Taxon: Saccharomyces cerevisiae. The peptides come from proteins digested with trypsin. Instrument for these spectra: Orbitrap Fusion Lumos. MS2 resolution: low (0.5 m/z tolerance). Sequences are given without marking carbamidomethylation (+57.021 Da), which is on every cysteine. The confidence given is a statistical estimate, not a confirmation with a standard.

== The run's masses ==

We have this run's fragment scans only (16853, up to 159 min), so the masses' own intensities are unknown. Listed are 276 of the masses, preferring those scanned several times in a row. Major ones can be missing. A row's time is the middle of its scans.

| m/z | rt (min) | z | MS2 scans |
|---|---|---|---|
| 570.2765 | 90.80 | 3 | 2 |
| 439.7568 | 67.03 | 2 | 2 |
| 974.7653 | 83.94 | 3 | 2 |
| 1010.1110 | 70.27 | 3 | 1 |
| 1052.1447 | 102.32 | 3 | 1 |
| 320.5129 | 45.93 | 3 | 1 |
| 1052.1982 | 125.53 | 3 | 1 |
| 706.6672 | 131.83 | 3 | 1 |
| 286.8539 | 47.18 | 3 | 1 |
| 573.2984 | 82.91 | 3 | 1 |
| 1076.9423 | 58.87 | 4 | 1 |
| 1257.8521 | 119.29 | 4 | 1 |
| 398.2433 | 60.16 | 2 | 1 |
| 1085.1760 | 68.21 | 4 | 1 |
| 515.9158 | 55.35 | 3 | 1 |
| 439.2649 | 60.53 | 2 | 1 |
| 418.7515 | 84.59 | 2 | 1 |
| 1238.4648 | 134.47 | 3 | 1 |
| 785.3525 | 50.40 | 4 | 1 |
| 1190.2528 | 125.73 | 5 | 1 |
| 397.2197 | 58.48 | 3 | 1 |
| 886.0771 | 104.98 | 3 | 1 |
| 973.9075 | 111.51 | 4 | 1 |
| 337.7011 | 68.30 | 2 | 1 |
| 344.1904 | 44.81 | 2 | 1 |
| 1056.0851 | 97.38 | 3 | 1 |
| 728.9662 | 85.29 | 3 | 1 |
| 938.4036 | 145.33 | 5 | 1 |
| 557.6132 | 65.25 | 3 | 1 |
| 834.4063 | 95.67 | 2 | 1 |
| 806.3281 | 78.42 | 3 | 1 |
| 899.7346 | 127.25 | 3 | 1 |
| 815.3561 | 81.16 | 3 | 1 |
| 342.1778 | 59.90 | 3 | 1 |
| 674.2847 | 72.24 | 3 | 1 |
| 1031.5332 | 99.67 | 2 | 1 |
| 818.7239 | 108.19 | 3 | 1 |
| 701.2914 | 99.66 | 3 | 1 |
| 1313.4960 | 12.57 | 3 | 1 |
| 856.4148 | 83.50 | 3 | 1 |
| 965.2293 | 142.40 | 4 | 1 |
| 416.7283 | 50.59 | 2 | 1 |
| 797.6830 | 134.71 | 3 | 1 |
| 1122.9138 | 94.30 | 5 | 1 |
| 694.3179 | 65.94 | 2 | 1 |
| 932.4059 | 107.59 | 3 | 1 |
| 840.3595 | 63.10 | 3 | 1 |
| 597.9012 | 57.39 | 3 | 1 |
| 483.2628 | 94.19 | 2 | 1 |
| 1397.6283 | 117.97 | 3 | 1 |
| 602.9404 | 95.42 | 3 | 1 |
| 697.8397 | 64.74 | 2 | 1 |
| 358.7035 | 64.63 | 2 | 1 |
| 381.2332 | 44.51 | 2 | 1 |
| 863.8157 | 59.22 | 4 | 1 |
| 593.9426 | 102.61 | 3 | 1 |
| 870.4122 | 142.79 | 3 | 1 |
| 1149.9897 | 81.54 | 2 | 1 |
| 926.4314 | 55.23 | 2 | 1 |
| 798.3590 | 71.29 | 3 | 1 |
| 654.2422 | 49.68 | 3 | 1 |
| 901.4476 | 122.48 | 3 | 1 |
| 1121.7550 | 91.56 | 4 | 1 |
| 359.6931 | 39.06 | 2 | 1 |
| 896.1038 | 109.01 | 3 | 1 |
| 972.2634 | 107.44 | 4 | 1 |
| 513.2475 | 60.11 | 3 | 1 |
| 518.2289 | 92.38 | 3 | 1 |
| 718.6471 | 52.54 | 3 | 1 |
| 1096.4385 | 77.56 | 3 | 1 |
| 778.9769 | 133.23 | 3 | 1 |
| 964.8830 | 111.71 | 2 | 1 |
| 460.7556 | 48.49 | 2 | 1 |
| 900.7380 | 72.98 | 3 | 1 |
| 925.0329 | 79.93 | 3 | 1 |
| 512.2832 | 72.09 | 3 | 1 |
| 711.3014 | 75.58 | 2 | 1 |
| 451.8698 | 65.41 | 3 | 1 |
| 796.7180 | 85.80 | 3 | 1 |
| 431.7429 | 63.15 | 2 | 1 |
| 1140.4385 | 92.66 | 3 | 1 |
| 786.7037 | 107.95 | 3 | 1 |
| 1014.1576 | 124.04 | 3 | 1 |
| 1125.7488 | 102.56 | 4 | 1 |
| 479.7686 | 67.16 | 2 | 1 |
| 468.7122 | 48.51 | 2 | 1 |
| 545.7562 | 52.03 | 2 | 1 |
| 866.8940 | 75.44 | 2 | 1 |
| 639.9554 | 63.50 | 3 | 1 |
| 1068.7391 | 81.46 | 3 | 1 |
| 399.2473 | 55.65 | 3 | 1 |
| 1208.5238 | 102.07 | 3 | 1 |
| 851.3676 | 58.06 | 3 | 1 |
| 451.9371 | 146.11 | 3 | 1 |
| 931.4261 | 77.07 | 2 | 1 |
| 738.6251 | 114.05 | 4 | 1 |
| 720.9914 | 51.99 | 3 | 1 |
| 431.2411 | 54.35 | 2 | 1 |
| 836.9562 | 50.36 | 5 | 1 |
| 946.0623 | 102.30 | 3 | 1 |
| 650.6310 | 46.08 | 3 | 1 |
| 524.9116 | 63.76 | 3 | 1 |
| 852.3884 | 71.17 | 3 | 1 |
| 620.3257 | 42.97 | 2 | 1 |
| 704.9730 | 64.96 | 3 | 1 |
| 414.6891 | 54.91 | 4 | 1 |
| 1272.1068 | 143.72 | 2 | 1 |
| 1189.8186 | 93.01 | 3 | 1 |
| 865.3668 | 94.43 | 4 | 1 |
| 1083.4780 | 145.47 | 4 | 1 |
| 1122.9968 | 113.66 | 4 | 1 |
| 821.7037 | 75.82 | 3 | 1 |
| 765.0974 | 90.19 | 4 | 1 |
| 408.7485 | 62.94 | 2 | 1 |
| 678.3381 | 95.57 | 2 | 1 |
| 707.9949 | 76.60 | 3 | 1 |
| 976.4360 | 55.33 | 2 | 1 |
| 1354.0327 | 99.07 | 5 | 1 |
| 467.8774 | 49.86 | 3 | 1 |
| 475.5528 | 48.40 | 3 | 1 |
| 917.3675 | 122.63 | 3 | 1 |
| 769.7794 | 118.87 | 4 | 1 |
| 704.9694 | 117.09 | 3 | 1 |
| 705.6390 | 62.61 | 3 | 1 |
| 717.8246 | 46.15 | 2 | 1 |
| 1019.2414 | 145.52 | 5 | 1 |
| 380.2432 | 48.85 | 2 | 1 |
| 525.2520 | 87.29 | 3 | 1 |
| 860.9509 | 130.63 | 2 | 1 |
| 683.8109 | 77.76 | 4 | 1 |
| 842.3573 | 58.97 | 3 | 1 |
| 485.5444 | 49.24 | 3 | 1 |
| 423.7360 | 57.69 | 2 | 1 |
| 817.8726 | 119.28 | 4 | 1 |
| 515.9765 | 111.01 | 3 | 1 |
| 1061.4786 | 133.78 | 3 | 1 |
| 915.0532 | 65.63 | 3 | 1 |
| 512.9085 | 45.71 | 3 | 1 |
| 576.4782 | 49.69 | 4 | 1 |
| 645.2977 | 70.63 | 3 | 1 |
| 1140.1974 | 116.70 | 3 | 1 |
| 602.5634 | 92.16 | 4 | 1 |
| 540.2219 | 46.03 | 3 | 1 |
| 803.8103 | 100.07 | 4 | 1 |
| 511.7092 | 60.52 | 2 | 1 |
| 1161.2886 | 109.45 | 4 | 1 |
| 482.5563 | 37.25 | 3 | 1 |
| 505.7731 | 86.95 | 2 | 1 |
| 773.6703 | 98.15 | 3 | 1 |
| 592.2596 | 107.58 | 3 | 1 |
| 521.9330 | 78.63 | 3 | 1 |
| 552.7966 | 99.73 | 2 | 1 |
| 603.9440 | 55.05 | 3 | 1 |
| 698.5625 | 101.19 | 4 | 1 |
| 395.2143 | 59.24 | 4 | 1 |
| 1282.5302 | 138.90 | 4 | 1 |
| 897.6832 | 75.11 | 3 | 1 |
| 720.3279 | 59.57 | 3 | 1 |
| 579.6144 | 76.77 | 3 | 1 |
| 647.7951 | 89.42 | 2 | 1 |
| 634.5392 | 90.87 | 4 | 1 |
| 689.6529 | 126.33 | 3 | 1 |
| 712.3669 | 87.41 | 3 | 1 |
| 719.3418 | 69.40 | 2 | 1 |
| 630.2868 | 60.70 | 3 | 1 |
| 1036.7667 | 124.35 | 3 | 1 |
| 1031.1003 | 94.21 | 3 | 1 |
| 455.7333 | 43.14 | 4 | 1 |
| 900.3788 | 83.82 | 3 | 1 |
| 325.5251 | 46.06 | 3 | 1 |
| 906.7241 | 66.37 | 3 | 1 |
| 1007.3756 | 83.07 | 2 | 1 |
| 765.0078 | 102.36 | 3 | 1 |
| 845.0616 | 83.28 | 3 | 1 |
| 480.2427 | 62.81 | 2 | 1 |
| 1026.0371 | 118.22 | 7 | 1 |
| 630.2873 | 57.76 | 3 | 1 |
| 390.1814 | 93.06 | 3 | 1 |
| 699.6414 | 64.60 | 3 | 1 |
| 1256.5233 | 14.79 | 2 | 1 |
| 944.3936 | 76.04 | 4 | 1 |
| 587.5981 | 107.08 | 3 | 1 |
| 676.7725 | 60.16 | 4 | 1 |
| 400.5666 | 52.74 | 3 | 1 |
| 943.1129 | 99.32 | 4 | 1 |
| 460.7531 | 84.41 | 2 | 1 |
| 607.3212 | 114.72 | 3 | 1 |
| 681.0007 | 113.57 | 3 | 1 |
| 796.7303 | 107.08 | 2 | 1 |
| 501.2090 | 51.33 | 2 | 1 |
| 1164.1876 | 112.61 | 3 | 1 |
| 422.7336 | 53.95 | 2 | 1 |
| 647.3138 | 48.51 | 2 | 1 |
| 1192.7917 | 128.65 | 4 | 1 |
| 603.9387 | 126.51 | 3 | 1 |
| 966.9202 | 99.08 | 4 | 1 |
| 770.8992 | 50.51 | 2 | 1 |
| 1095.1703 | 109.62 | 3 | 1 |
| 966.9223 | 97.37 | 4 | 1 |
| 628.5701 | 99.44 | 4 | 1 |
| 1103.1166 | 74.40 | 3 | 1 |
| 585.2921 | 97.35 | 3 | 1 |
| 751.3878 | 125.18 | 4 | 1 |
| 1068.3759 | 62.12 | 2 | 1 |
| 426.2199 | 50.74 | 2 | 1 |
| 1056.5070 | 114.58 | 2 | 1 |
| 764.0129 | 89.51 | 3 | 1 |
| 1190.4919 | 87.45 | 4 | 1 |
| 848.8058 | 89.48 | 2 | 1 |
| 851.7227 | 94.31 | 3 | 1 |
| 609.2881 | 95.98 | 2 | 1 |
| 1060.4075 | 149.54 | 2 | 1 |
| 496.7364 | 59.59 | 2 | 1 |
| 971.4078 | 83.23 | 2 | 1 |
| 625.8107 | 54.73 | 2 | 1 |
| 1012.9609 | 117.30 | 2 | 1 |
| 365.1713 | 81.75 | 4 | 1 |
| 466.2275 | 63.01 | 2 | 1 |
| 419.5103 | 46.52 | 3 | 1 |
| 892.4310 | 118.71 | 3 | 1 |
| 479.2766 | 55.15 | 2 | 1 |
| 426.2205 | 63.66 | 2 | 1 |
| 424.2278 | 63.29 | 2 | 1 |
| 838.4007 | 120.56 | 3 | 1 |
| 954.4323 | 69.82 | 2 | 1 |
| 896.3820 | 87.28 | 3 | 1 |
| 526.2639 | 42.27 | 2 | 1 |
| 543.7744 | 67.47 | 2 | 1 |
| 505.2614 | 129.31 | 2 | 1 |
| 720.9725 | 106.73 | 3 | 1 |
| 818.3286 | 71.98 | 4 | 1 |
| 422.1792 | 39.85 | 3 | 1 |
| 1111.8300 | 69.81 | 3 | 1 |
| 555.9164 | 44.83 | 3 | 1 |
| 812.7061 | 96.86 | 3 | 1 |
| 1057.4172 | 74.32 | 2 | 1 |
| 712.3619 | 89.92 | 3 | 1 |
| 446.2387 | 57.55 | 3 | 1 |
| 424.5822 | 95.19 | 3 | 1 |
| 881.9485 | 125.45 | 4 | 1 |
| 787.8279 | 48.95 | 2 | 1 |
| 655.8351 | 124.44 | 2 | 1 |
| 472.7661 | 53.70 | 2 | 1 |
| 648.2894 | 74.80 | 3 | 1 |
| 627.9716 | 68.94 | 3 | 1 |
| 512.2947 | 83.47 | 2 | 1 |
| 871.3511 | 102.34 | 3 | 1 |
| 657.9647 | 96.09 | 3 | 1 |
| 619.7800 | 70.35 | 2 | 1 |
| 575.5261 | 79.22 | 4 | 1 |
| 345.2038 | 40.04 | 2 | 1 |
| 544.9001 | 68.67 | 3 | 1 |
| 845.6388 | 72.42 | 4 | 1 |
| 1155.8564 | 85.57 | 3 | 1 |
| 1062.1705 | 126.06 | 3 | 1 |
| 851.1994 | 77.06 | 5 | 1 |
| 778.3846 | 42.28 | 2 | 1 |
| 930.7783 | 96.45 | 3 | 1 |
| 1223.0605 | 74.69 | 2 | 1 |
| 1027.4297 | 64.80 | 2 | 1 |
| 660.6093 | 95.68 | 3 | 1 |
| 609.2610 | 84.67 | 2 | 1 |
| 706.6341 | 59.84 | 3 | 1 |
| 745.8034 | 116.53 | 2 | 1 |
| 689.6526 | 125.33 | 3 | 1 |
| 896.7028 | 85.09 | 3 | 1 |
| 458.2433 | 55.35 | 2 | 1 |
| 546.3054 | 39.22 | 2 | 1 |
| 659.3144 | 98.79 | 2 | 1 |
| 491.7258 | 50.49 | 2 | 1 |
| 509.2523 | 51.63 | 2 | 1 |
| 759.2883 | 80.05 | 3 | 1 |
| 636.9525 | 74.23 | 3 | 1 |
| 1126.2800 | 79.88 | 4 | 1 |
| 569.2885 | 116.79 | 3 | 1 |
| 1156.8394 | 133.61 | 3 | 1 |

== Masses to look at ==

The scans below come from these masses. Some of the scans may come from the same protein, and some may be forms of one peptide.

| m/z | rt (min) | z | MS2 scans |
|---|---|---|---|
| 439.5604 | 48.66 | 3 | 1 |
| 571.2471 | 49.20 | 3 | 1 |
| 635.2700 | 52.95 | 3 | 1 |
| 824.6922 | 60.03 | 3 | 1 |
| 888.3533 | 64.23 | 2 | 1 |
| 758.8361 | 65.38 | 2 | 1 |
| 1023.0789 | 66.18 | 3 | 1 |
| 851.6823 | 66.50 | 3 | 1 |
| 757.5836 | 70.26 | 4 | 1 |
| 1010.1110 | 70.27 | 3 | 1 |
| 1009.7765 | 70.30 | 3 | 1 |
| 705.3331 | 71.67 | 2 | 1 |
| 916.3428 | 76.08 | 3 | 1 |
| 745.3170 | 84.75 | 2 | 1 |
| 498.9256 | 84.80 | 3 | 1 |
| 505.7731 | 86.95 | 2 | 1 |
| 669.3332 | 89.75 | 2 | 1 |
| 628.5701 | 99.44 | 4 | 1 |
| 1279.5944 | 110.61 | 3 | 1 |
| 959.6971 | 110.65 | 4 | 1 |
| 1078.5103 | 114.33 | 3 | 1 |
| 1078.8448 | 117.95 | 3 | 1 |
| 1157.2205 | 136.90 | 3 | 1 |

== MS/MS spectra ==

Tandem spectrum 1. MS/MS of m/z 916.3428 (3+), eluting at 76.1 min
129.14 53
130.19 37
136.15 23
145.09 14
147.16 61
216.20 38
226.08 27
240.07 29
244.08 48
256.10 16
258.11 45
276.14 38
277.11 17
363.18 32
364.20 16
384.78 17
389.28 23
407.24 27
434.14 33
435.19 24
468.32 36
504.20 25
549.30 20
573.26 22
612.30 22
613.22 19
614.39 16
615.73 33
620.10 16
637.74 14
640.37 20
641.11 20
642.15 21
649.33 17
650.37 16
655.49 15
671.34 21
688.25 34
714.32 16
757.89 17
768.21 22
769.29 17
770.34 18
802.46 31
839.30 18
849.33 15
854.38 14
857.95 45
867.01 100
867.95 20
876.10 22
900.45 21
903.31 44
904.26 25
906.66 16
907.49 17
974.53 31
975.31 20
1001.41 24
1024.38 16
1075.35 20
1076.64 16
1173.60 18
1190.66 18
Fragment matches: 147.16 [y1], 276.14 [y2], 389.28 [y3], 504.20 [y4], 671.34 [y5], 900.45 [y7], 1001.41 [y8], 1173.60 [y10], 244.08 [b2], 407.24 [b3], 129.14 [y1-H2O], 573.26 [y5-H3PO4], 688.25 [y6-H3PO4], 802.46 [y7-H3PO4], 974.53 [y9-H3PO4], 1075.35 [y10-H3PO4], 226.08 [b2-H2O], 849.33 [b9-H2O], 216.20 [a2], 839.30 [a9], 768.21 [y13^2 or y6-H2O], 136.15 [Y immonium]
Candidate: NEYGSGSGN[Deamidated]GSGSGSCDTATNDS[Phospho]DLEK
Reliability: 90%
Could also be: none in contention
Source protein: Glutathione transferase 3 (GTT3, P39996)

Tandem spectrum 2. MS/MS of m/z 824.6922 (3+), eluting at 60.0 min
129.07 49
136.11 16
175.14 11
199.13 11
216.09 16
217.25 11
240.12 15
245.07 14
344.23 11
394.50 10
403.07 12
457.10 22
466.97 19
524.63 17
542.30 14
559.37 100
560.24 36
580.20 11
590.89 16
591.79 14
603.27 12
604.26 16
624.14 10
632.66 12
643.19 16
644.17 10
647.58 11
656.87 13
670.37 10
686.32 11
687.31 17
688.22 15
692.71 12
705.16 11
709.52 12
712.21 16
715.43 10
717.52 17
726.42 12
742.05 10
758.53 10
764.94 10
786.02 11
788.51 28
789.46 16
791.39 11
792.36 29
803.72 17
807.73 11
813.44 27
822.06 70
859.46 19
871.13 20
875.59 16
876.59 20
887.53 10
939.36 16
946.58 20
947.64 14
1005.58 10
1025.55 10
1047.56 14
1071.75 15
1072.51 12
Fragment matches: 175.14 [y1], 559.37 [y5], 687.31 [y6], 344.23 [y6^2], 788.51 [y7], 859.46 [y8], 946.58 [y9], 1047.56 [y10], 871.13 [y16^2], 245.07 [b2], 604.26 [b5], 709.52 [y14-H3PO4^2], 939.36 [b8-H2O], 542.30 [y5-NH3 or b10-H3PO4^2], 758.53 [y14^2 or b14-H3PO4^2], 822.06 [y16-H3PO4^2 or y15^2], 792.36 [parent-H3PO4^3], 560.24 [y5 isotope], 789.46 [y7 isotope], 947.64 [y9 isotope]
Candidate: EDDDEKPQS[Phospho]GDETSATKPLSSR
Reliability: 75%
Could also be: EDDDEKPQSGDET[Phospho]SATKPLSSR, probability 20%
Source protein: Glutathione transferase 3 (GTT3, P39996)

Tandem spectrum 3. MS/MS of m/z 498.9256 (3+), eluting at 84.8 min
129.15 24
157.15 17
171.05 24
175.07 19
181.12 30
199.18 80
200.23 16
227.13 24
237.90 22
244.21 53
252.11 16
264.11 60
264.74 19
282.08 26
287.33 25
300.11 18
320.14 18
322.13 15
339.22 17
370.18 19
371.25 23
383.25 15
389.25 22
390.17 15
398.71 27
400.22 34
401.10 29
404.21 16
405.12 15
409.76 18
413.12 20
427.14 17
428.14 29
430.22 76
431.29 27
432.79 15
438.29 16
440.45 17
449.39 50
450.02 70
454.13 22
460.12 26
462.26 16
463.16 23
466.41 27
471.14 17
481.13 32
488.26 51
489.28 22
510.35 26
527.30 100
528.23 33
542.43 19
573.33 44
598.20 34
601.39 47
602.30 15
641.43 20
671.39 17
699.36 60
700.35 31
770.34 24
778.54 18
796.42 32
Fragment matches: 175.07 [y1], 430.22 [y4], 527.30 [y5], 264.11 [y5^2], 598.20 [y6], 796.42 [y8], 320.14 [b2], 244.21 [b3^2], 449.39 [b7^2], 157.15 [y1-H2O], 488.26 [b4-H3PO4], 601.39 [b5-H3PO4], 400.22 [b7-H3PO4^2], 129.15 [a1], 398.71 [y8^2 or b6^2], 699.36 [y7 or b5], 466.41 [parent-H3PO4^3], 431.29 [y4 isotope], 489.28 [b4-H3PO4 isotope], 528.23 [y5 isotope], 602.30 [b5-H3PO4 isotope]
Candidate: RYS[Phospho]VIPTAPPSAR
Reliability: 99%
Could also be: none in contention
Source protein: 6-phosphofructo-2-kinase 1 (PFK26, P40433)

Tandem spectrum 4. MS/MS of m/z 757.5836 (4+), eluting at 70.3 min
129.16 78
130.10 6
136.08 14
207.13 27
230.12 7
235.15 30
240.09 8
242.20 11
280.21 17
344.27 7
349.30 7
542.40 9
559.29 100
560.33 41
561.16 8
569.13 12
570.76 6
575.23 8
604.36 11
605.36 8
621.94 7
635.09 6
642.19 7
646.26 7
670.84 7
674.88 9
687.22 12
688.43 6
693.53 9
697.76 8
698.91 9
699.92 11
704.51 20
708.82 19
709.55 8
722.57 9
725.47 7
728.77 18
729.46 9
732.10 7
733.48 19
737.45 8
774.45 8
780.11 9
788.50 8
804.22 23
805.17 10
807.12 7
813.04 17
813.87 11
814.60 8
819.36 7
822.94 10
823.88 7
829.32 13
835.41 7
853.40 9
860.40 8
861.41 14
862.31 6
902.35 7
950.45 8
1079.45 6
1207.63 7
Fragment matches: 349.30 [y3], 559.29 [y5], 280.21 [y5^2], 687.22 [y6], 344.27 [y6^2], 788.50 [y7], 693.53 [y18^3], 235.15 [b2], 835.41 [b7], 950.45 [b8], 1079.45 [b9], 1207.63 [b10], 604.36 [b10^2], 829.32 [b14^2], 853.40 [y15-H2O^2], 780.11 [b14-H3PO4^2], 207.13 [a2], 575.23 [y15^3 or y16-H3PO4^3], 733.48 [parent-H3PO4^4], 136.08 [Y immonium], 560.33 [y5 isotope]
Candidate: AYIKEDDDEKPQS[Phospho]GDETS[Phospho]ATKPLSSR
Reliability: 35%
Could also be: AYIKEDDDEKPQS[Phospho]GDET[Phospho]SATKPLSSR, probability 30%; AYIKEDDDEKPQSGDET[Phospho]S[Phospho]ATKPLSSR, probability 20%; anything else, probability 15%
Source protein: Glutathione transferase 3 (GTT3, P39996)

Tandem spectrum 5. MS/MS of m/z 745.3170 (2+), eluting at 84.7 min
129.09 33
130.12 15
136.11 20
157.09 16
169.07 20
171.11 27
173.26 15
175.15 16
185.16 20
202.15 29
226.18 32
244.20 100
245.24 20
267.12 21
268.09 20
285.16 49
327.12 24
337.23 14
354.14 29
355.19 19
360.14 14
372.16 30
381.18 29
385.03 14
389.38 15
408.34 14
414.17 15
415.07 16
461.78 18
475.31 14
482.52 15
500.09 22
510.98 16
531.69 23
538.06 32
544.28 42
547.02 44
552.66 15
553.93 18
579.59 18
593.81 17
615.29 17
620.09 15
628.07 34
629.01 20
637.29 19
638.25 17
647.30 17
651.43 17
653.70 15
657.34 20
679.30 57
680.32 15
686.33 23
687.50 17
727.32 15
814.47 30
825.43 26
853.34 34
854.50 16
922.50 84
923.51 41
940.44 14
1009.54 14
Fragment matches: 244.20 [y2], 381.18 [y3], 544.28 [y4], 657.34 [y5], 923.51 [y7], 510.98 [y8^2], 202.15 [b2], 129.09 [y1-H2O], 226.18 [y2-H2O], 825.43 [y7-H3PO4], 922.50 [y8-H3PO4], 185.16 [b2-NH3], 285.16 [b3-H2O], 372.16 [b4-H3PO4], 136.11 [Y immonium]
Candidate: SNTS[Phospho]PS[Phospho]VLYHPK
Reliability: 50%
Could also be: SNT[Phospho]SPS[Phospho]VLYHPK, probability 40%; S[Phospho]NTSPS[Phospho]VLYHPK, probability 5%
Source protein: Protein NIS1 (NIS1, P53939)

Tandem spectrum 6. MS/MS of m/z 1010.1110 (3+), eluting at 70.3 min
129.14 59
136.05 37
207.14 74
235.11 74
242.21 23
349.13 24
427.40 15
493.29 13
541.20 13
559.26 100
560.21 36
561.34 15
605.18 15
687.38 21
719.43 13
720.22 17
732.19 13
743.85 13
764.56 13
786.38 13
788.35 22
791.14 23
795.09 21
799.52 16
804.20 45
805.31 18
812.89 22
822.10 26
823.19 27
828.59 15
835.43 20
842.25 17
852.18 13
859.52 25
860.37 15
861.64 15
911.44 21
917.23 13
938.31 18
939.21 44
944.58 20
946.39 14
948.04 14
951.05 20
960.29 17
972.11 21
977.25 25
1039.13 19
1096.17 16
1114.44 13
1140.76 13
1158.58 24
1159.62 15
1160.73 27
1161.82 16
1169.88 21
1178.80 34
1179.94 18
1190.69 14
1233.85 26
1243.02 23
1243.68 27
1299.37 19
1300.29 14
Fragment matches: 349.13 [y3], 559.26 [y5], 687.38 [y6], 788.35 [y7], 859.52 [y8], 946.39 [y9], 235.11 [b2], 605.18 [b5], 720.22 [b6], 835.43 [b7], 951.05 [b16^2], 1158.58 [y11-H3PO4], 207.14 [a2], 977.25 [parent-H3PO4^3], 136.05 [Y immonium], 560.21 [y5 isotope], 860.37 [y8 isotope], 1159.62 [y11-H3PO4 isotope]
Candidate: AYIKEDDDEKPQS[Phospho]GDET[Phospho]SATKPLSSR as its M+1 isotope
Reliability: 70%
Could also be: AYIKEDDDEKPQS[Phospho]GDETS[Phospho]ATKPLSSR as its M+1 isotope, probability 25%
Source protein: Glutathione transferase 3 (GTT3, P39996)

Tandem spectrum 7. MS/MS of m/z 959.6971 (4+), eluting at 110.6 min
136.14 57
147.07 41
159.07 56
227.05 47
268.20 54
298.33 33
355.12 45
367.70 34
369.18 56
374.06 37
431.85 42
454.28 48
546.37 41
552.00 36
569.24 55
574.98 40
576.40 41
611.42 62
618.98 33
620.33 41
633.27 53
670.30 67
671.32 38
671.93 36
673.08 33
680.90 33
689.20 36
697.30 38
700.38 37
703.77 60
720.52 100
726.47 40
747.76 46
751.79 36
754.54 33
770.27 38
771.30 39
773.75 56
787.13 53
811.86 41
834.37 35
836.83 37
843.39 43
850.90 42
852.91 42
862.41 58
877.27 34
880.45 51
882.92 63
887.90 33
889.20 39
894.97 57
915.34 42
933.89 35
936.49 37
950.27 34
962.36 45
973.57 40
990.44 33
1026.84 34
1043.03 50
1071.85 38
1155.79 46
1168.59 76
Fragment matches: 147.07 [y1], 374.06 [y3], 546.37 [y5], 633.27 [y6], 973.57 [y9], 454.28 [b4], 569.24 [b5], 670.30 [b6], 880.45 [b8], 1168.59 [b11], 962.36 [b18^2], 159.07 [W immonium], 671.32 [b6 isotope]
Candidate: RPLSDTPISSNWNSPGITEENTPSDS[Phospho]PENSATNLK
Reliability: 80%
Could also be: RPLSDTPISSNWNSPGITEENTPS[Phospho]DSPENSATNLK, probability 10%; RPLSDTPISSNWNSPGITEENT[Phospho]PSDSPENSATNLK, probability 5%
Source protein: 6-phosphofructo-2-kinase 1 (PFK26, P40433)

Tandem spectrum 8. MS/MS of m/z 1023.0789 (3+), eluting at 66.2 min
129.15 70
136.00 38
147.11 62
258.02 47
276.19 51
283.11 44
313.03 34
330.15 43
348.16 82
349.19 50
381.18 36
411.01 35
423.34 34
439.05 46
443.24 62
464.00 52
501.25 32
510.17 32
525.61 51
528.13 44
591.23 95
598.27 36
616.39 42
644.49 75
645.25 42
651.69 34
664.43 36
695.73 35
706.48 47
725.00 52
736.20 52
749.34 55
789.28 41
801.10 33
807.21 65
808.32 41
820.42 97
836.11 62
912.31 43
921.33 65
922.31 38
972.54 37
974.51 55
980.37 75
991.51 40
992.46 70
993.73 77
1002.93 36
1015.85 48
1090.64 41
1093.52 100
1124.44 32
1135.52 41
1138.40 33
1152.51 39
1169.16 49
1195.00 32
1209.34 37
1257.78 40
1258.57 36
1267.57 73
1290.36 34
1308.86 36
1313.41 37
Fragment matches: 147.11 [y1], 276.19 [y2], 591.23 [y5], 820.42 [y7], 921.33 [y8], 992.46 [y9], 1093.52 [y10], 1267.57 [b12], 1124.44 [b23^2], 129.15 [y1-H2O], 706.48 [y6 or b14^2], 136.00 [Y immonium], 922.31 [y8 isotope]
Candidate: DERN[Deamidated]EYGSGSGNGSGSGSCDTATNDSDLEK
Reliability: 40%
Could also be: DERNEYGSGSGN[Deamidated]GSGSGSCDTATNDSDLEK, probability 35%; anything else, probability 25%
Source protein: Glutathione transferase 3 (GTT3, P39996), if the peptide is right

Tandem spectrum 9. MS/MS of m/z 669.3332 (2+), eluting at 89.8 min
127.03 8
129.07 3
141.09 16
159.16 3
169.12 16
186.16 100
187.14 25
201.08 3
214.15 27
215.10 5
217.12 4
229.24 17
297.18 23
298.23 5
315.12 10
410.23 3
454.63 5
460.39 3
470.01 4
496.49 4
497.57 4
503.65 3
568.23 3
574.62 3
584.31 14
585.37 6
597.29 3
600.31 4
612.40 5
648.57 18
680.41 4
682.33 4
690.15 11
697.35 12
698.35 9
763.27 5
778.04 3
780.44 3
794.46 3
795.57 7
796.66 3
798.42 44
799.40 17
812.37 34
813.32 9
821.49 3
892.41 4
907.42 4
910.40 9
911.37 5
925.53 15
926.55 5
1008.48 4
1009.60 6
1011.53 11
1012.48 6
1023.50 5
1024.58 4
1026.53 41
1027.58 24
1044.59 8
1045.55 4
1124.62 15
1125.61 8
Fragment matches: 229.24 [y2], 910.40 [y7], 1023.50 [y8], 1124.62 [y9], 612.40 [y10^2], 214.15 [b2], 315.12 [b3], 597.29 [y5-H3PO4], 812.37 [y7-H3PO4], 892.41 [y7-H2O], 925.53 [y8-H3PO4], 1026.53 [y9-H3PO4], 297.18 [b3-H2O], 1011.53 [b9-H3PO4], 186.16 [a2], 813.32 [y7-H3PO4 isotope], 926.55 [y8-H3PO4 isotope], 1012.48 [b9-H3PO4 isotope], 1027.58 [y9-H3PO4 isotope]
Candidate: NVTINTRET[Phospho]PL
Reliability: 95%
Could also be: none in contention
Source protein: Transcriptional activator protein DAL81 (DAL81, P21657)

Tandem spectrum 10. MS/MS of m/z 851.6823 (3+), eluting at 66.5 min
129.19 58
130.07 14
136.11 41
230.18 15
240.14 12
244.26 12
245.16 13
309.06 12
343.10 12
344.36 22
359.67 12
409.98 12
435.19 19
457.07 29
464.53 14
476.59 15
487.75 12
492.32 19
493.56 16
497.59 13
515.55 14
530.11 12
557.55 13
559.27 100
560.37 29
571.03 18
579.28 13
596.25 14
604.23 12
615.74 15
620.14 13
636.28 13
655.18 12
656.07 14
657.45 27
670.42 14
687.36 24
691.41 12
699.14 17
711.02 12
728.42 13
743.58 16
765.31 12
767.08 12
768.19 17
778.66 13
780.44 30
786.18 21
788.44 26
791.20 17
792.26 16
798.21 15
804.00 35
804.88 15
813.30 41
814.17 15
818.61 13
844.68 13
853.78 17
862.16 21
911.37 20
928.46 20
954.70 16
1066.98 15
Fragment matches: 559.27 [y5], 687.36 [y6], 344.36 [y6^2], 788.44 [y7], 604.23 [b5], 928.46 [y9-H3PO4], 813.30 [y15-H3PO4^2], 457.07 [b4-H2O], 245.16 [b2 or y2-NH3], 798.21 [y14^2 or b14-H3PO4^2], 560.37 [y5 isotope]
Candidate: EDDDEKPQS[Phospho]GDETS[Phospho]ATKPLSSR as its M+1 isotope
Reliability: 65%
Could also be: EDDDEKPQSGDET[Phospho]S[Phospho]ATKPLSSR as its M+1 isotope, probability 25%; EDDDEKPQS[Phospho]GDET[Phospho]SATKPLSSR as its M+1 isotope, probability 5%
Source protein: Glutathione transferase 3 (GTT3, P39996)

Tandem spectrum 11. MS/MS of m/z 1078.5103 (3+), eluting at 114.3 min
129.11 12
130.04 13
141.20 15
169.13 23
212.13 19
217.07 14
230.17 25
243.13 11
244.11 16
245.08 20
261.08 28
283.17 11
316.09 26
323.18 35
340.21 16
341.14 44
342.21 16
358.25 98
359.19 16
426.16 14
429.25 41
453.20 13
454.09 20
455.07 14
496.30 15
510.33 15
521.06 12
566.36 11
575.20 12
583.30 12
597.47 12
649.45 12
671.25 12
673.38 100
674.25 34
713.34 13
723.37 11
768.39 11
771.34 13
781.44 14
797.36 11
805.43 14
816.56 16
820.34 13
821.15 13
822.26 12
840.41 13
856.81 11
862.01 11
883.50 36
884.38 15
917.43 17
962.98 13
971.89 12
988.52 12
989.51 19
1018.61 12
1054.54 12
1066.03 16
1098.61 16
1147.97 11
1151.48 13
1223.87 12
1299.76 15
Fragment matches: 261.08 [y2], 358.25 [y3], 429.25 [y4], 673.38 [y6], 883.50 [y8], 1098.61 [y10], 1299.76 [y12], 856.81 [y16^2], 230.17 [b2], 129.11 [y1-H2O], 243.13 [y2-H2O], 244.11 [y2-NH3], 212.13 [b2-H2O], 341.14 [b3-NH3], 453.20 [b4-H2O], 583.30 [b5-NH3], 862.01 [b17-H3PO4^2], 340.21 [b3-H2O or y3-H2O], 359.19 [y3 isotope], 674.25 [y6 isotope], 884.38 [y8 isotope]
Candidate: QTQLESQGS[Phospho]PAINSANNNSNNTPLPFAPNK
Reliability: 65%
Could also be: QTQLES[Phospho]QGSPAINSANNNSNNTPLPFAPNK, probability 15%; QTQLESQGSPAINS[Phospho]ANNNSNNTPLPFAPNK, probability 5%
Source protein: Transcriptional activator protein DAL81 (DAL81, P21657)

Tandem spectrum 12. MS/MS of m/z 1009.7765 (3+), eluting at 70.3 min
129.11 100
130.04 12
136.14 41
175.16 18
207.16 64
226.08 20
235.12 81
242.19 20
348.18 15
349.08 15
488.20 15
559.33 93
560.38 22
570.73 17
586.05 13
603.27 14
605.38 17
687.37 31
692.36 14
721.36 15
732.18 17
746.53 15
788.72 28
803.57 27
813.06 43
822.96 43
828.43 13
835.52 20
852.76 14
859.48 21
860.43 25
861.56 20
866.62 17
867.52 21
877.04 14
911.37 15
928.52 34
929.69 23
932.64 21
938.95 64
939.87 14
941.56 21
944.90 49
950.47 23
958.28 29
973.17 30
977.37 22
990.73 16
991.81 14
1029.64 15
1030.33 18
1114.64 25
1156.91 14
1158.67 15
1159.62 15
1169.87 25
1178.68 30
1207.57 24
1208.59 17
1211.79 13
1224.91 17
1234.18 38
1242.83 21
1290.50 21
Fragment matches: 175.16 [y1], 349.08 [y3], 559.33 [y5], 687.37 [y6], 859.48 [y8], 911.37 [y16^2], 235.12 [b2], 348.18 [b3], 605.38 [b5], 835.52 [b7], 950.47 [b8], 1207.57 [b10], 928.52 [y9-H3PO4], 1029.64 [y10-H3PO4], 1158.67 [y11-H3PO4], 207.16 [a2], 692.36 [a6], 977.37 [parent-H3PO4^3], 136.14 [Y immonium], 560.38 [y5 isotope], 929.69 [y9-H3PO4 isotope], 1208.59 [b10 isotope]
Candidate: AYIKEDDDEKPQS[Phospho]GDETS[Phospho]ATKPLSSR
Reliability: 85%
Could also be: AYIKEDDDEKPQS[Phospho]GDET[Phospho]SATKPLSSR, probability 10%
Source protein: Glutathione transferase 3 (GTT3, P39996)

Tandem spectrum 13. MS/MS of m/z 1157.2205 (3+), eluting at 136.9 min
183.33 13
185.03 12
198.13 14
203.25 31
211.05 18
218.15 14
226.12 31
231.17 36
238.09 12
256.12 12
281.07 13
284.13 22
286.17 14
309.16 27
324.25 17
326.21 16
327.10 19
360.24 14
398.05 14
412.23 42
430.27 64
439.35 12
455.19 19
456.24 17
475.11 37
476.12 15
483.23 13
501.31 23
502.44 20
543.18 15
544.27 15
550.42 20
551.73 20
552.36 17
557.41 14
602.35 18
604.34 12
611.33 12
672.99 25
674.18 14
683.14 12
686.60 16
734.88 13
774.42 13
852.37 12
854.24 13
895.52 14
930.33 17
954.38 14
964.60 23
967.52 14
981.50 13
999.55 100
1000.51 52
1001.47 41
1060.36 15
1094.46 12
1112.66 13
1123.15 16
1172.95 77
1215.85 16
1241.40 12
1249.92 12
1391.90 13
Fragment matches: 218.15 [y2], 430.27 [y4], 501.31 [y5], 602.35 [y6], 774.42 [y8], 999.55 [y10], 1112.66 [y11], 1060.36 [y20^2], 231.17 [b2], 360.24 [b3], 475.11 [b4], 412.23 [y4-H2O], 981.50 [y10-H2O], 1094.46 [b19-H3PO4^2], 203.25 [a2], 544.27 [a5], 476.12 [b4 isotope], 1000.51 [y10 isotope]
Candidate: TEEDPIIKQDT[Phospho]PSNLDFDFALPQTATAPDAK as its M+1 isotope
Reliability: 80%
Could also be: TEEDPIIKQDTPS[Phospho]NLDFDFALPQTATAPDAK as its M+1 isotope, probability 10%
Source protein: General control transcription factor GCN4 (GCN4, P03069)

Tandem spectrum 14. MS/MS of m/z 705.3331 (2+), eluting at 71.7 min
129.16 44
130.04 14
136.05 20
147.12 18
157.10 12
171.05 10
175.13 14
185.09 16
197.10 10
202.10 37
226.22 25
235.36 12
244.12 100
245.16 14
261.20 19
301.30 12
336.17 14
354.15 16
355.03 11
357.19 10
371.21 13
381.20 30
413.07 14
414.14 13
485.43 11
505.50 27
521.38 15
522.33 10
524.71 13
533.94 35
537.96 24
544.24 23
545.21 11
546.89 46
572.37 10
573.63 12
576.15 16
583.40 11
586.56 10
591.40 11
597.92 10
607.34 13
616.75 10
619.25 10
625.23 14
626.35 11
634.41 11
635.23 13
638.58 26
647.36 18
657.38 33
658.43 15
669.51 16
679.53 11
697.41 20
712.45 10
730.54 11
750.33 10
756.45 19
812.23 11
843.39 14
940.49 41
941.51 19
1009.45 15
Fragment matches: 147.12 [y1], 244.12 [y2], 381.20 [y3], 544.24 [y4], 657.38 [y5], 756.45 [y6], 843.39 [y7], 940.49 [y8], 202.10 [b2], 129.16 [y1-H2O], 1009.45 [y9-H3PO4], 185.09 [b2-NH3], 136.05 [Y immonium], 545.21 [y4 isotope], 658.43 [y5 isotope], 941.51 [y8 isotope]
Candidate: SNTS[Phospho]PSVLYHPK
Reliability: 95%
Could also be: none in contention
Source protein: Protein NIS1 (NIS1, P53939)

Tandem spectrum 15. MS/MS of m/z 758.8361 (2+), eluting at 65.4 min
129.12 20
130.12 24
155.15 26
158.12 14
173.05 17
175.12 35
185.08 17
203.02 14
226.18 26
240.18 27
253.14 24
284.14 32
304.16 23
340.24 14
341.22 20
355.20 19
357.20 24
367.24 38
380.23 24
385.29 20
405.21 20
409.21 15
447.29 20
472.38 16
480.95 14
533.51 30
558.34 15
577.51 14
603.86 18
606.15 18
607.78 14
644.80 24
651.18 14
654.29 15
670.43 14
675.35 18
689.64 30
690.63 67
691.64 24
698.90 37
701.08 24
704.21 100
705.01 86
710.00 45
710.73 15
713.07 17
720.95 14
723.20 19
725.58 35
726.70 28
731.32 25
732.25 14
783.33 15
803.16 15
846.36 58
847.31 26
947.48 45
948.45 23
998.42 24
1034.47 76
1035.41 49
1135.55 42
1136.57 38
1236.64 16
Fragment matches: 175.12 [y1], 304.16 [y2], 405.21 [y3], 380.23 [y6^2], 846.36 [y7], 947.48 [y8], 1034.47 [y9], 1135.55 [y10], 1236.64 [y11], 675.35 [y12^2], 158.12 [y1-NH3], 284.14 [b3-H3PO4], 385.29 [b4-H3PO4], 472.38 [b5-H3PO4], 253.14 [a2], 710.00 [parent-H3PO4^2], 847.31 [y7 isotope], 948.45 [y8 isotope], 1035.41 [y9 isotope], 1136.57 [y10 isotope]
Candidate: S[Phospho]ITTSTSPEQTER
Reliability: 95%
Could also be: none in contention
Source protein: DNA replication licensing factor MCM6 (MCM6, P53091)

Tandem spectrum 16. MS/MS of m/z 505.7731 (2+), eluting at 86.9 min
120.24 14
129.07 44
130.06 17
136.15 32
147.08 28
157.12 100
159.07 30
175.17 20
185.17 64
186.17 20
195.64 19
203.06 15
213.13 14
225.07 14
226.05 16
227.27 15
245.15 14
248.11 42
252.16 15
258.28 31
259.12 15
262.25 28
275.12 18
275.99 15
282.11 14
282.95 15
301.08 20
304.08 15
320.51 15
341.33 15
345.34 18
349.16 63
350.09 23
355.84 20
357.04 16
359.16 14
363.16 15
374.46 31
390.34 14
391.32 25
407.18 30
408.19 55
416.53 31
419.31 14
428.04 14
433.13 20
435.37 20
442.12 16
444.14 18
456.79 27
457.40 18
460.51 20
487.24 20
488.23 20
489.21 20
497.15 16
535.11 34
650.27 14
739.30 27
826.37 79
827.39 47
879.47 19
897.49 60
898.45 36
Fragment matches: 147.08 [y1], 248.11 [y2], 349.16 [y3], 535.11 [y4], 739.30 [y6], 826.37 [y7], 897.49 [y8], 185.17 [b2], 129.07 [y1-H2O], 157.12 [a2], 159.07 [W immonium], 827.39 [y7 isotope], 898.45 [y8 isotope]
Candidate: IASGFWTTK
Reliability: 99%
Could also be: none in contention
Source protein: L-asparaginase 2-3 (ASP3-3, P0CX78)

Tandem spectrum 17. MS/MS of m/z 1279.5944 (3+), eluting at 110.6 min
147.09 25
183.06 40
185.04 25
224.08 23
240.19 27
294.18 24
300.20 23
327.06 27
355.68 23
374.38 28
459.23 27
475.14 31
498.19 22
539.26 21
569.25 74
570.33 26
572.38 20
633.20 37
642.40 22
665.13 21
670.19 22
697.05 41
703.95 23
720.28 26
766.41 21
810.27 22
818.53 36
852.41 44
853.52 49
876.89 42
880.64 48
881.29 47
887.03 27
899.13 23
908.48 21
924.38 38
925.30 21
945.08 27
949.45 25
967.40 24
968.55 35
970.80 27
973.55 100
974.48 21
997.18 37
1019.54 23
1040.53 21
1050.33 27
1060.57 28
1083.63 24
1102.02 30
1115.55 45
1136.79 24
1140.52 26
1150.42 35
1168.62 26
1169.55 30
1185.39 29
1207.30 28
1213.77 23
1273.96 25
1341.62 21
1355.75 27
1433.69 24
Fragment matches: 147.09 [y1], 374.38 [y3], 475.14 [y4], 633.20 [y6], 973.55 [y9], 1140.52 [y10], 720.28 [y13^2], 569.25 [b5], 880.64 [b8], 967.40 [b9], 1168.62 [b11], 1341.62 [y13-H3PO4], 642.40 [a6], 570.33 [b5 isotope], 974.48 [y9 isotope]
Candidate: RPLSDTPISSNWNSPGITEENTPSDS[Phospho]PENSATNLK as its M+1 isotope
Reliability: 35%
Could also be: RPLSDTPISSNWNS[Phospho]PGITEENTPSDSPENSATNLK as its M+1 isotope, probability 25%; RPLSDTPISSNWNSPGITEENTPS[Phospho]DSPENSATNLK as its M+1 isotope, probability 15%; RPLSDTPISSNWNSPGITEENT[Phospho]PSDSPENSATNLK as its M+1 isotope, probability 5%; anything else, probability 20%
Source protein: 6-phosphofructo-2-kinase 1 (PFK26, P40433), if the peptide is right

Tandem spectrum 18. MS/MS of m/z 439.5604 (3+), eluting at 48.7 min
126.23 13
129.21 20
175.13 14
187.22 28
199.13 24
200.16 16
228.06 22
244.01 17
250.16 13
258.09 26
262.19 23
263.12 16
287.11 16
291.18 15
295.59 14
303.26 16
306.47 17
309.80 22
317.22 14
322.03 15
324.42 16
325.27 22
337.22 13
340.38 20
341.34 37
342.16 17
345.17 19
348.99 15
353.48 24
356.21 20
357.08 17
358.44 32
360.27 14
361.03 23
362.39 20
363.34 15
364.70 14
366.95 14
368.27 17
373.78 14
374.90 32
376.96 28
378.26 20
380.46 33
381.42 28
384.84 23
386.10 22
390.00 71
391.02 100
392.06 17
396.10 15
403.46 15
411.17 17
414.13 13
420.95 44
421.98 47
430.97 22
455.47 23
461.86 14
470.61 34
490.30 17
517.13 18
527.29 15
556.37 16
Fragment matches: 175.13 [y1], 262.19 [y2], 490.30 [y4], 341.34 [b3]
Candidate: RALNENEDISR
Reliability: 99%
Could also be: none in contention
Source protein: Vacuolar protein-sorting-associated protein 46 (DID2, P69771)

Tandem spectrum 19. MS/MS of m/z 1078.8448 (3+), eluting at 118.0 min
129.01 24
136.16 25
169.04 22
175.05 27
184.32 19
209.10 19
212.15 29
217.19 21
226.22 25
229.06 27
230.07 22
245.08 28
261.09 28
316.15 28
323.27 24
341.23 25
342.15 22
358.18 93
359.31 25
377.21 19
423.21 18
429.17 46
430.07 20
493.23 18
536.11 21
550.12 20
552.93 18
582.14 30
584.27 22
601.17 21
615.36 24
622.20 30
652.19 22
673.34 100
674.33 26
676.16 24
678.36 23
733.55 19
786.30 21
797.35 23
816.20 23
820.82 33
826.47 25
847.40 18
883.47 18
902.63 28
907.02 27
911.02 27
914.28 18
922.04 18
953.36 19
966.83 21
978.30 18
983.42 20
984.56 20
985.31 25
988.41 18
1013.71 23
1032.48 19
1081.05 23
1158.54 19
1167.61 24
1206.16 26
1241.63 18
Fragment matches: 261.09 [y2], 429.17 [y4], 673.34 [y6], 786.30 [y7], 883.47 [y8], 984.56 [y9], 911.02 [b17^2], 212.15 [b2-H2O], 358.18 [y3 or b3], 797.35 [b7-H2O or b15^2], 674.33 [y6 isotope]
Candidate: QTQLESQGS[Phospho]PAINSANNNSNNTPLPFAPNK as its M+1 isotope
Reliability: 35%
Could also be: QT[Phospho]QLESQGSPAINSANNNSNNTPLPFAPNK as its M+1 isotope, probability 15%; QTQLES[Phospho]QGSPAINSANNNSNNTPLPFAPNK as its M+1 isotope, probability 10%; QTQLESQGSPAINSANNNS[Phospho]NNTPLPFAPNK as its M+1 isotope, probability 10%; anything else, probability 30%
Source protein: Transcriptional activator protein DAL81 (DAL81, P21657), if the peptide is right

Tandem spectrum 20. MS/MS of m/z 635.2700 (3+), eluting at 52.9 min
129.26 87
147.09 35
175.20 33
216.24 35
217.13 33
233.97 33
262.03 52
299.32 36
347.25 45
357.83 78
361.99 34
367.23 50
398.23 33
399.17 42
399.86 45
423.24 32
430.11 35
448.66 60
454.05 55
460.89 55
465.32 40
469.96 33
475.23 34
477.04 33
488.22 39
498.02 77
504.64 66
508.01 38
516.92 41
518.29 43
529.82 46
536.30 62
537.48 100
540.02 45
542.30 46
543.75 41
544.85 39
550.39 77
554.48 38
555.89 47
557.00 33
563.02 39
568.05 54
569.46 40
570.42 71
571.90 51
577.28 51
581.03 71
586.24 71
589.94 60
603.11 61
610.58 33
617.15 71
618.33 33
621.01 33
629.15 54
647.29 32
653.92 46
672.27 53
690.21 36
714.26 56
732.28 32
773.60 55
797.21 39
Fragment matches: 175.20 [y1], 262.03 [y2], 617.15 [y5], 714.26 [y6], 690.21 [y12^2], 618.33 [y5 isotope]
Candidate: KT[Phospho]SQSSPNVT[Phospho]PSHMSR
Reliability: 45%
Could also be: KTS[Phospho]QSSPNVT[Phospho]PSHMSR, probability 20%; KTSQSS[Phospho]PNVT[Phospho]PSHMSR, probability 20%; KTSQS[Phospho]SPNVT[Phospho]PSHMSR, probability 5%
Source protein: Transcriptional activator protein DAL81 (DAL81, P21657)

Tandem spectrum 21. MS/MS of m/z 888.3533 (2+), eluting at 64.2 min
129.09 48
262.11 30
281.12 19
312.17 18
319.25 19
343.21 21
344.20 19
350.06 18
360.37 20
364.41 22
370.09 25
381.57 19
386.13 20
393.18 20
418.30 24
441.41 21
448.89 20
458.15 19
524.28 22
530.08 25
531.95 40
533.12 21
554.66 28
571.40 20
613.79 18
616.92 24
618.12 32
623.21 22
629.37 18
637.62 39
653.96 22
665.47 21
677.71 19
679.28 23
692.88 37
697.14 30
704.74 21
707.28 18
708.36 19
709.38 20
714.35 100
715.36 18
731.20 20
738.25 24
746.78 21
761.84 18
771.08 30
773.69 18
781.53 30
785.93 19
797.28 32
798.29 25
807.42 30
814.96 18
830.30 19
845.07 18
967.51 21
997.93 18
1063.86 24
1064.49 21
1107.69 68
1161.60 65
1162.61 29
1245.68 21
Fragment matches: 262.11 [y2], 393.18 [y3], 530.08 [y4], 714.35 [y6], 797.28 [y7-H3PO4], 637.62 [y11-H3PO4^2], 386.13 [b4-H2O], 554.66 [y9^2 or y10-H3PO4^2], 715.36 [y6 isotope]
Candidate: TSQSS[Phospho]PNVT[Phospho]PSHMSR
Reliability: 40%
Could also be: T[Phospho]SQSSPNVT[Phospho]PSHMSR, probability 20%; TS[Phospho]QSSPNVT[Phospho]PSHMSR, probability 15%; TSQS[Phospho]SPNVT[Phospho]PSHMSR, probability 15%
Source protein: Transcriptional activator protein DAL81 (DAL81, P21657)

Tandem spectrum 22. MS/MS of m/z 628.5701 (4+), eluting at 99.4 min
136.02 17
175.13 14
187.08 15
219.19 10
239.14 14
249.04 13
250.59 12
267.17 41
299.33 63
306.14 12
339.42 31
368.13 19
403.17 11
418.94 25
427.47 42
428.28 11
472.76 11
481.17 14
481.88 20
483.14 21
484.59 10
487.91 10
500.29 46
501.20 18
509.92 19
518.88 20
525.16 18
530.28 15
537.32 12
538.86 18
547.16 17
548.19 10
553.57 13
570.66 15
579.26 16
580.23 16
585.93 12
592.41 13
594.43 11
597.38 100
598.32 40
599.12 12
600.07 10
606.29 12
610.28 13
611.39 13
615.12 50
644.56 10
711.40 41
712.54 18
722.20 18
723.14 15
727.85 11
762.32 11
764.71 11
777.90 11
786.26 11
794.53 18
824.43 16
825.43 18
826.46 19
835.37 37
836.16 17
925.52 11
Fragment matches: 175.13 [y1], 403.17 [y3], 500.29 [y4], 597.38 [y5], 299.33 [y5^2], 711.40 [y6], 824.43 [y7], 925.52 [y8], 267.17 [b2], 368.13 [b3], 615.12 [b11-H3PO4^2], 835.37 [b14-H2O^2], 239.14 [a2], 136.02 [Y immonium], 501.20 [y4 isotope], 598.32 [y5 isotope]
Candidate: HETPLNIRPTS[Phospho]PYTLNPPVER
Reliability: 70%
Could also be: HETPLNIRPT[Phospho]SPYTLNPPVER, probability 10%; HETPLNIRPTSPY[Phospho]TLNPPVER, probability 10%; HET[Phospho]PLNIRPTSPYTLNPPVER, probability 5%
Source protein: GTP cyclohydrolase 1 (FOL2, P51601)

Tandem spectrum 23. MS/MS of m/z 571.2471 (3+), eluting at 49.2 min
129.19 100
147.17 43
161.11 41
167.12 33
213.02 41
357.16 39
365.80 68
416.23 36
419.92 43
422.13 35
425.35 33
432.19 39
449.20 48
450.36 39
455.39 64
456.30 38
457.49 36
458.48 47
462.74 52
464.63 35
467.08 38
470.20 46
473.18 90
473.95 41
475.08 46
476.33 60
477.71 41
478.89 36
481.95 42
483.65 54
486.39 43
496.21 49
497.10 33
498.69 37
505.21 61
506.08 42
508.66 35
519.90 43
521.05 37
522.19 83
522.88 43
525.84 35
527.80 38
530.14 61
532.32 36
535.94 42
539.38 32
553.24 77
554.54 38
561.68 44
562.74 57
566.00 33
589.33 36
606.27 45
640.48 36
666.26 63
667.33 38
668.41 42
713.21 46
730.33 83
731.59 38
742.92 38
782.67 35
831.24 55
Fragment matches: 730.33 [y6], 831.24 [y7], 416.23 [y7^2], 522.88 [y9^2], 161.11 [a2]
Candidate: TSQSS[Phospho]PNVTPSHM[Oxidation]SR
Reliability: 45%
Could also be: TSQS[Phospho]SPNVTPSHM[Oxidation]SR, probability 25%; TS[Phospho]QSSPNVTPSHM[Oxidation]SR, probability 10%; T[Phospho]SQSSPNVTPSHM[Oxidation]SR, probability 10%
Source protein: Transcriptional activator protein DAL81 (DAL81, P21657)

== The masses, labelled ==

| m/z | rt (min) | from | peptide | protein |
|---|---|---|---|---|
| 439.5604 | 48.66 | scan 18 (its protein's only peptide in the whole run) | RALNENEDISR | DID2 (rests on one peptide) |
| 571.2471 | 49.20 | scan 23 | TSQSS[Phospho]PNVTPSHM[Oxidation]SR (site uncertain) | DAL81 |
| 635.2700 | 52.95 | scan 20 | KT[Phospho]SQSSPNVT[Phospho]PSHMSR (site uncertain) | DAL81 |
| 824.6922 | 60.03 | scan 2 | EDDDEKPQS[Phospho]GDETSATKPLSSR (site uncertain) | GTT3 |
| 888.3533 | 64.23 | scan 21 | TSQSS[Phospho]PNVT[Phospho]PSHMSR (site uncertain) | DAL81 |
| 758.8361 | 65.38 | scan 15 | S[Phospho]ITTSTSPEQTER | MCM6 |
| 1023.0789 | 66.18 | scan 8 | DERN[Deamidated]EYGSGSGNGSGSGSCDTATNDSDLEK (only a guess) | GTT3, if the peptide is right |
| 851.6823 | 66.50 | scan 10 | EDDDEKPQS[Phospho]GDETS[Phospho]ATKPLSSR as its M+1 isotope (site uncertain) | GTT3 |
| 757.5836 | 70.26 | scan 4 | AYIKEDDDEKPQS[Phospho]GDETS[Phospho]ATKPLSSR (site uncertain) | GTT3 |
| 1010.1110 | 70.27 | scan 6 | AYIKEDDDEKPQS[Phospho]GDET[Phospho]SATKPLSSR as its M+1 isotope (site uncertain) | GTT3 |
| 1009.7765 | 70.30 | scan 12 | AYIKEDDDEKPQS[Phospho]GDETS[Phospho]ATKPLSSR (site uncertain) | GTT3 |
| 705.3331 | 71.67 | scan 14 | SNTS[Phospho]PSVLYHPK | NIS1 |
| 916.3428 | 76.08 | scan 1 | NEYGSGSGN[Deamidated]GSGSGSCDTATNDS[Phospho]DLEK | GTT3 |
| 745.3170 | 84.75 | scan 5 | SNTS[Phospho]PS[Phospho]VLYHPK (site uncertain) | NIS1 |
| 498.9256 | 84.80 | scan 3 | RYS[Phospho]VIPTAPPSAR | PFK26 |
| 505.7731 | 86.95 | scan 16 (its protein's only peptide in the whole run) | IASGFWTTK | ASP3-3 (rests on one peptide) |
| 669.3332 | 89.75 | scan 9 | NVTINTRET[Phospho]PL | DAL81 |
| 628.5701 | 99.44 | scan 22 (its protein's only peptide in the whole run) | HETPLNIRPTS[Phospho]PYTLNPPVER (site uncertain) | FOL2 (rests on one peptide) |
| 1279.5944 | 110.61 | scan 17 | RPLSDTPISSNWNSPGITEENTPSDS[Phospho]PENSATNLK as its M+1 isotope (only a guess) | PFK26, if the peptide is right |
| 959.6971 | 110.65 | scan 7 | RPLSDTPISSNWNSPGITEENTPSDS[Phospho]PENSATNLK (site uncertain) | PFK26 |
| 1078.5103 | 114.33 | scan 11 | QTQLESQGS[Phospho]PAINSANNNSNNTPLPFAPNK (site uncertain) | DAL81 |
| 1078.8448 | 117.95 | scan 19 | QTQLESQGS[Phospho]PAINSANNNSNNTPLPFAPNK as its M+1 isotope (only a guess) | DAL81, if the peptide is right |
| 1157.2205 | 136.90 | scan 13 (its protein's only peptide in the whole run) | TEEDPIIKQDT[Phospho]PSNLDFDFALPQTATAPDAK as its M+1 isotope (site uncertain) | GCN4 (rests on one peptide) |

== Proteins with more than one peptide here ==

- Scans 1, 2, 4, 6, 10 and 12: 3 peptides of Glutathione transferase 3 (GTT3, P39996). These scans cover residues 77-129 of its 337 residues. Scan 8 may belong here too.
- Scans 3 and 7: 2 peptides of 6-phosphofructo-2-kinase 1 (PFK26, P40433). These scans cover residues 67-101 and 642-654 of its 827 residues. Scan 17 may belong here too.
- Scans 9, 11, 20, 21 and 23: 4 peptides of Transcriptional activator protein DAL81 (DAL81, P21657). These scans cover residues 825-854, 858-873 and 960-970 of its 970 residues. Scan 19 may belong here too.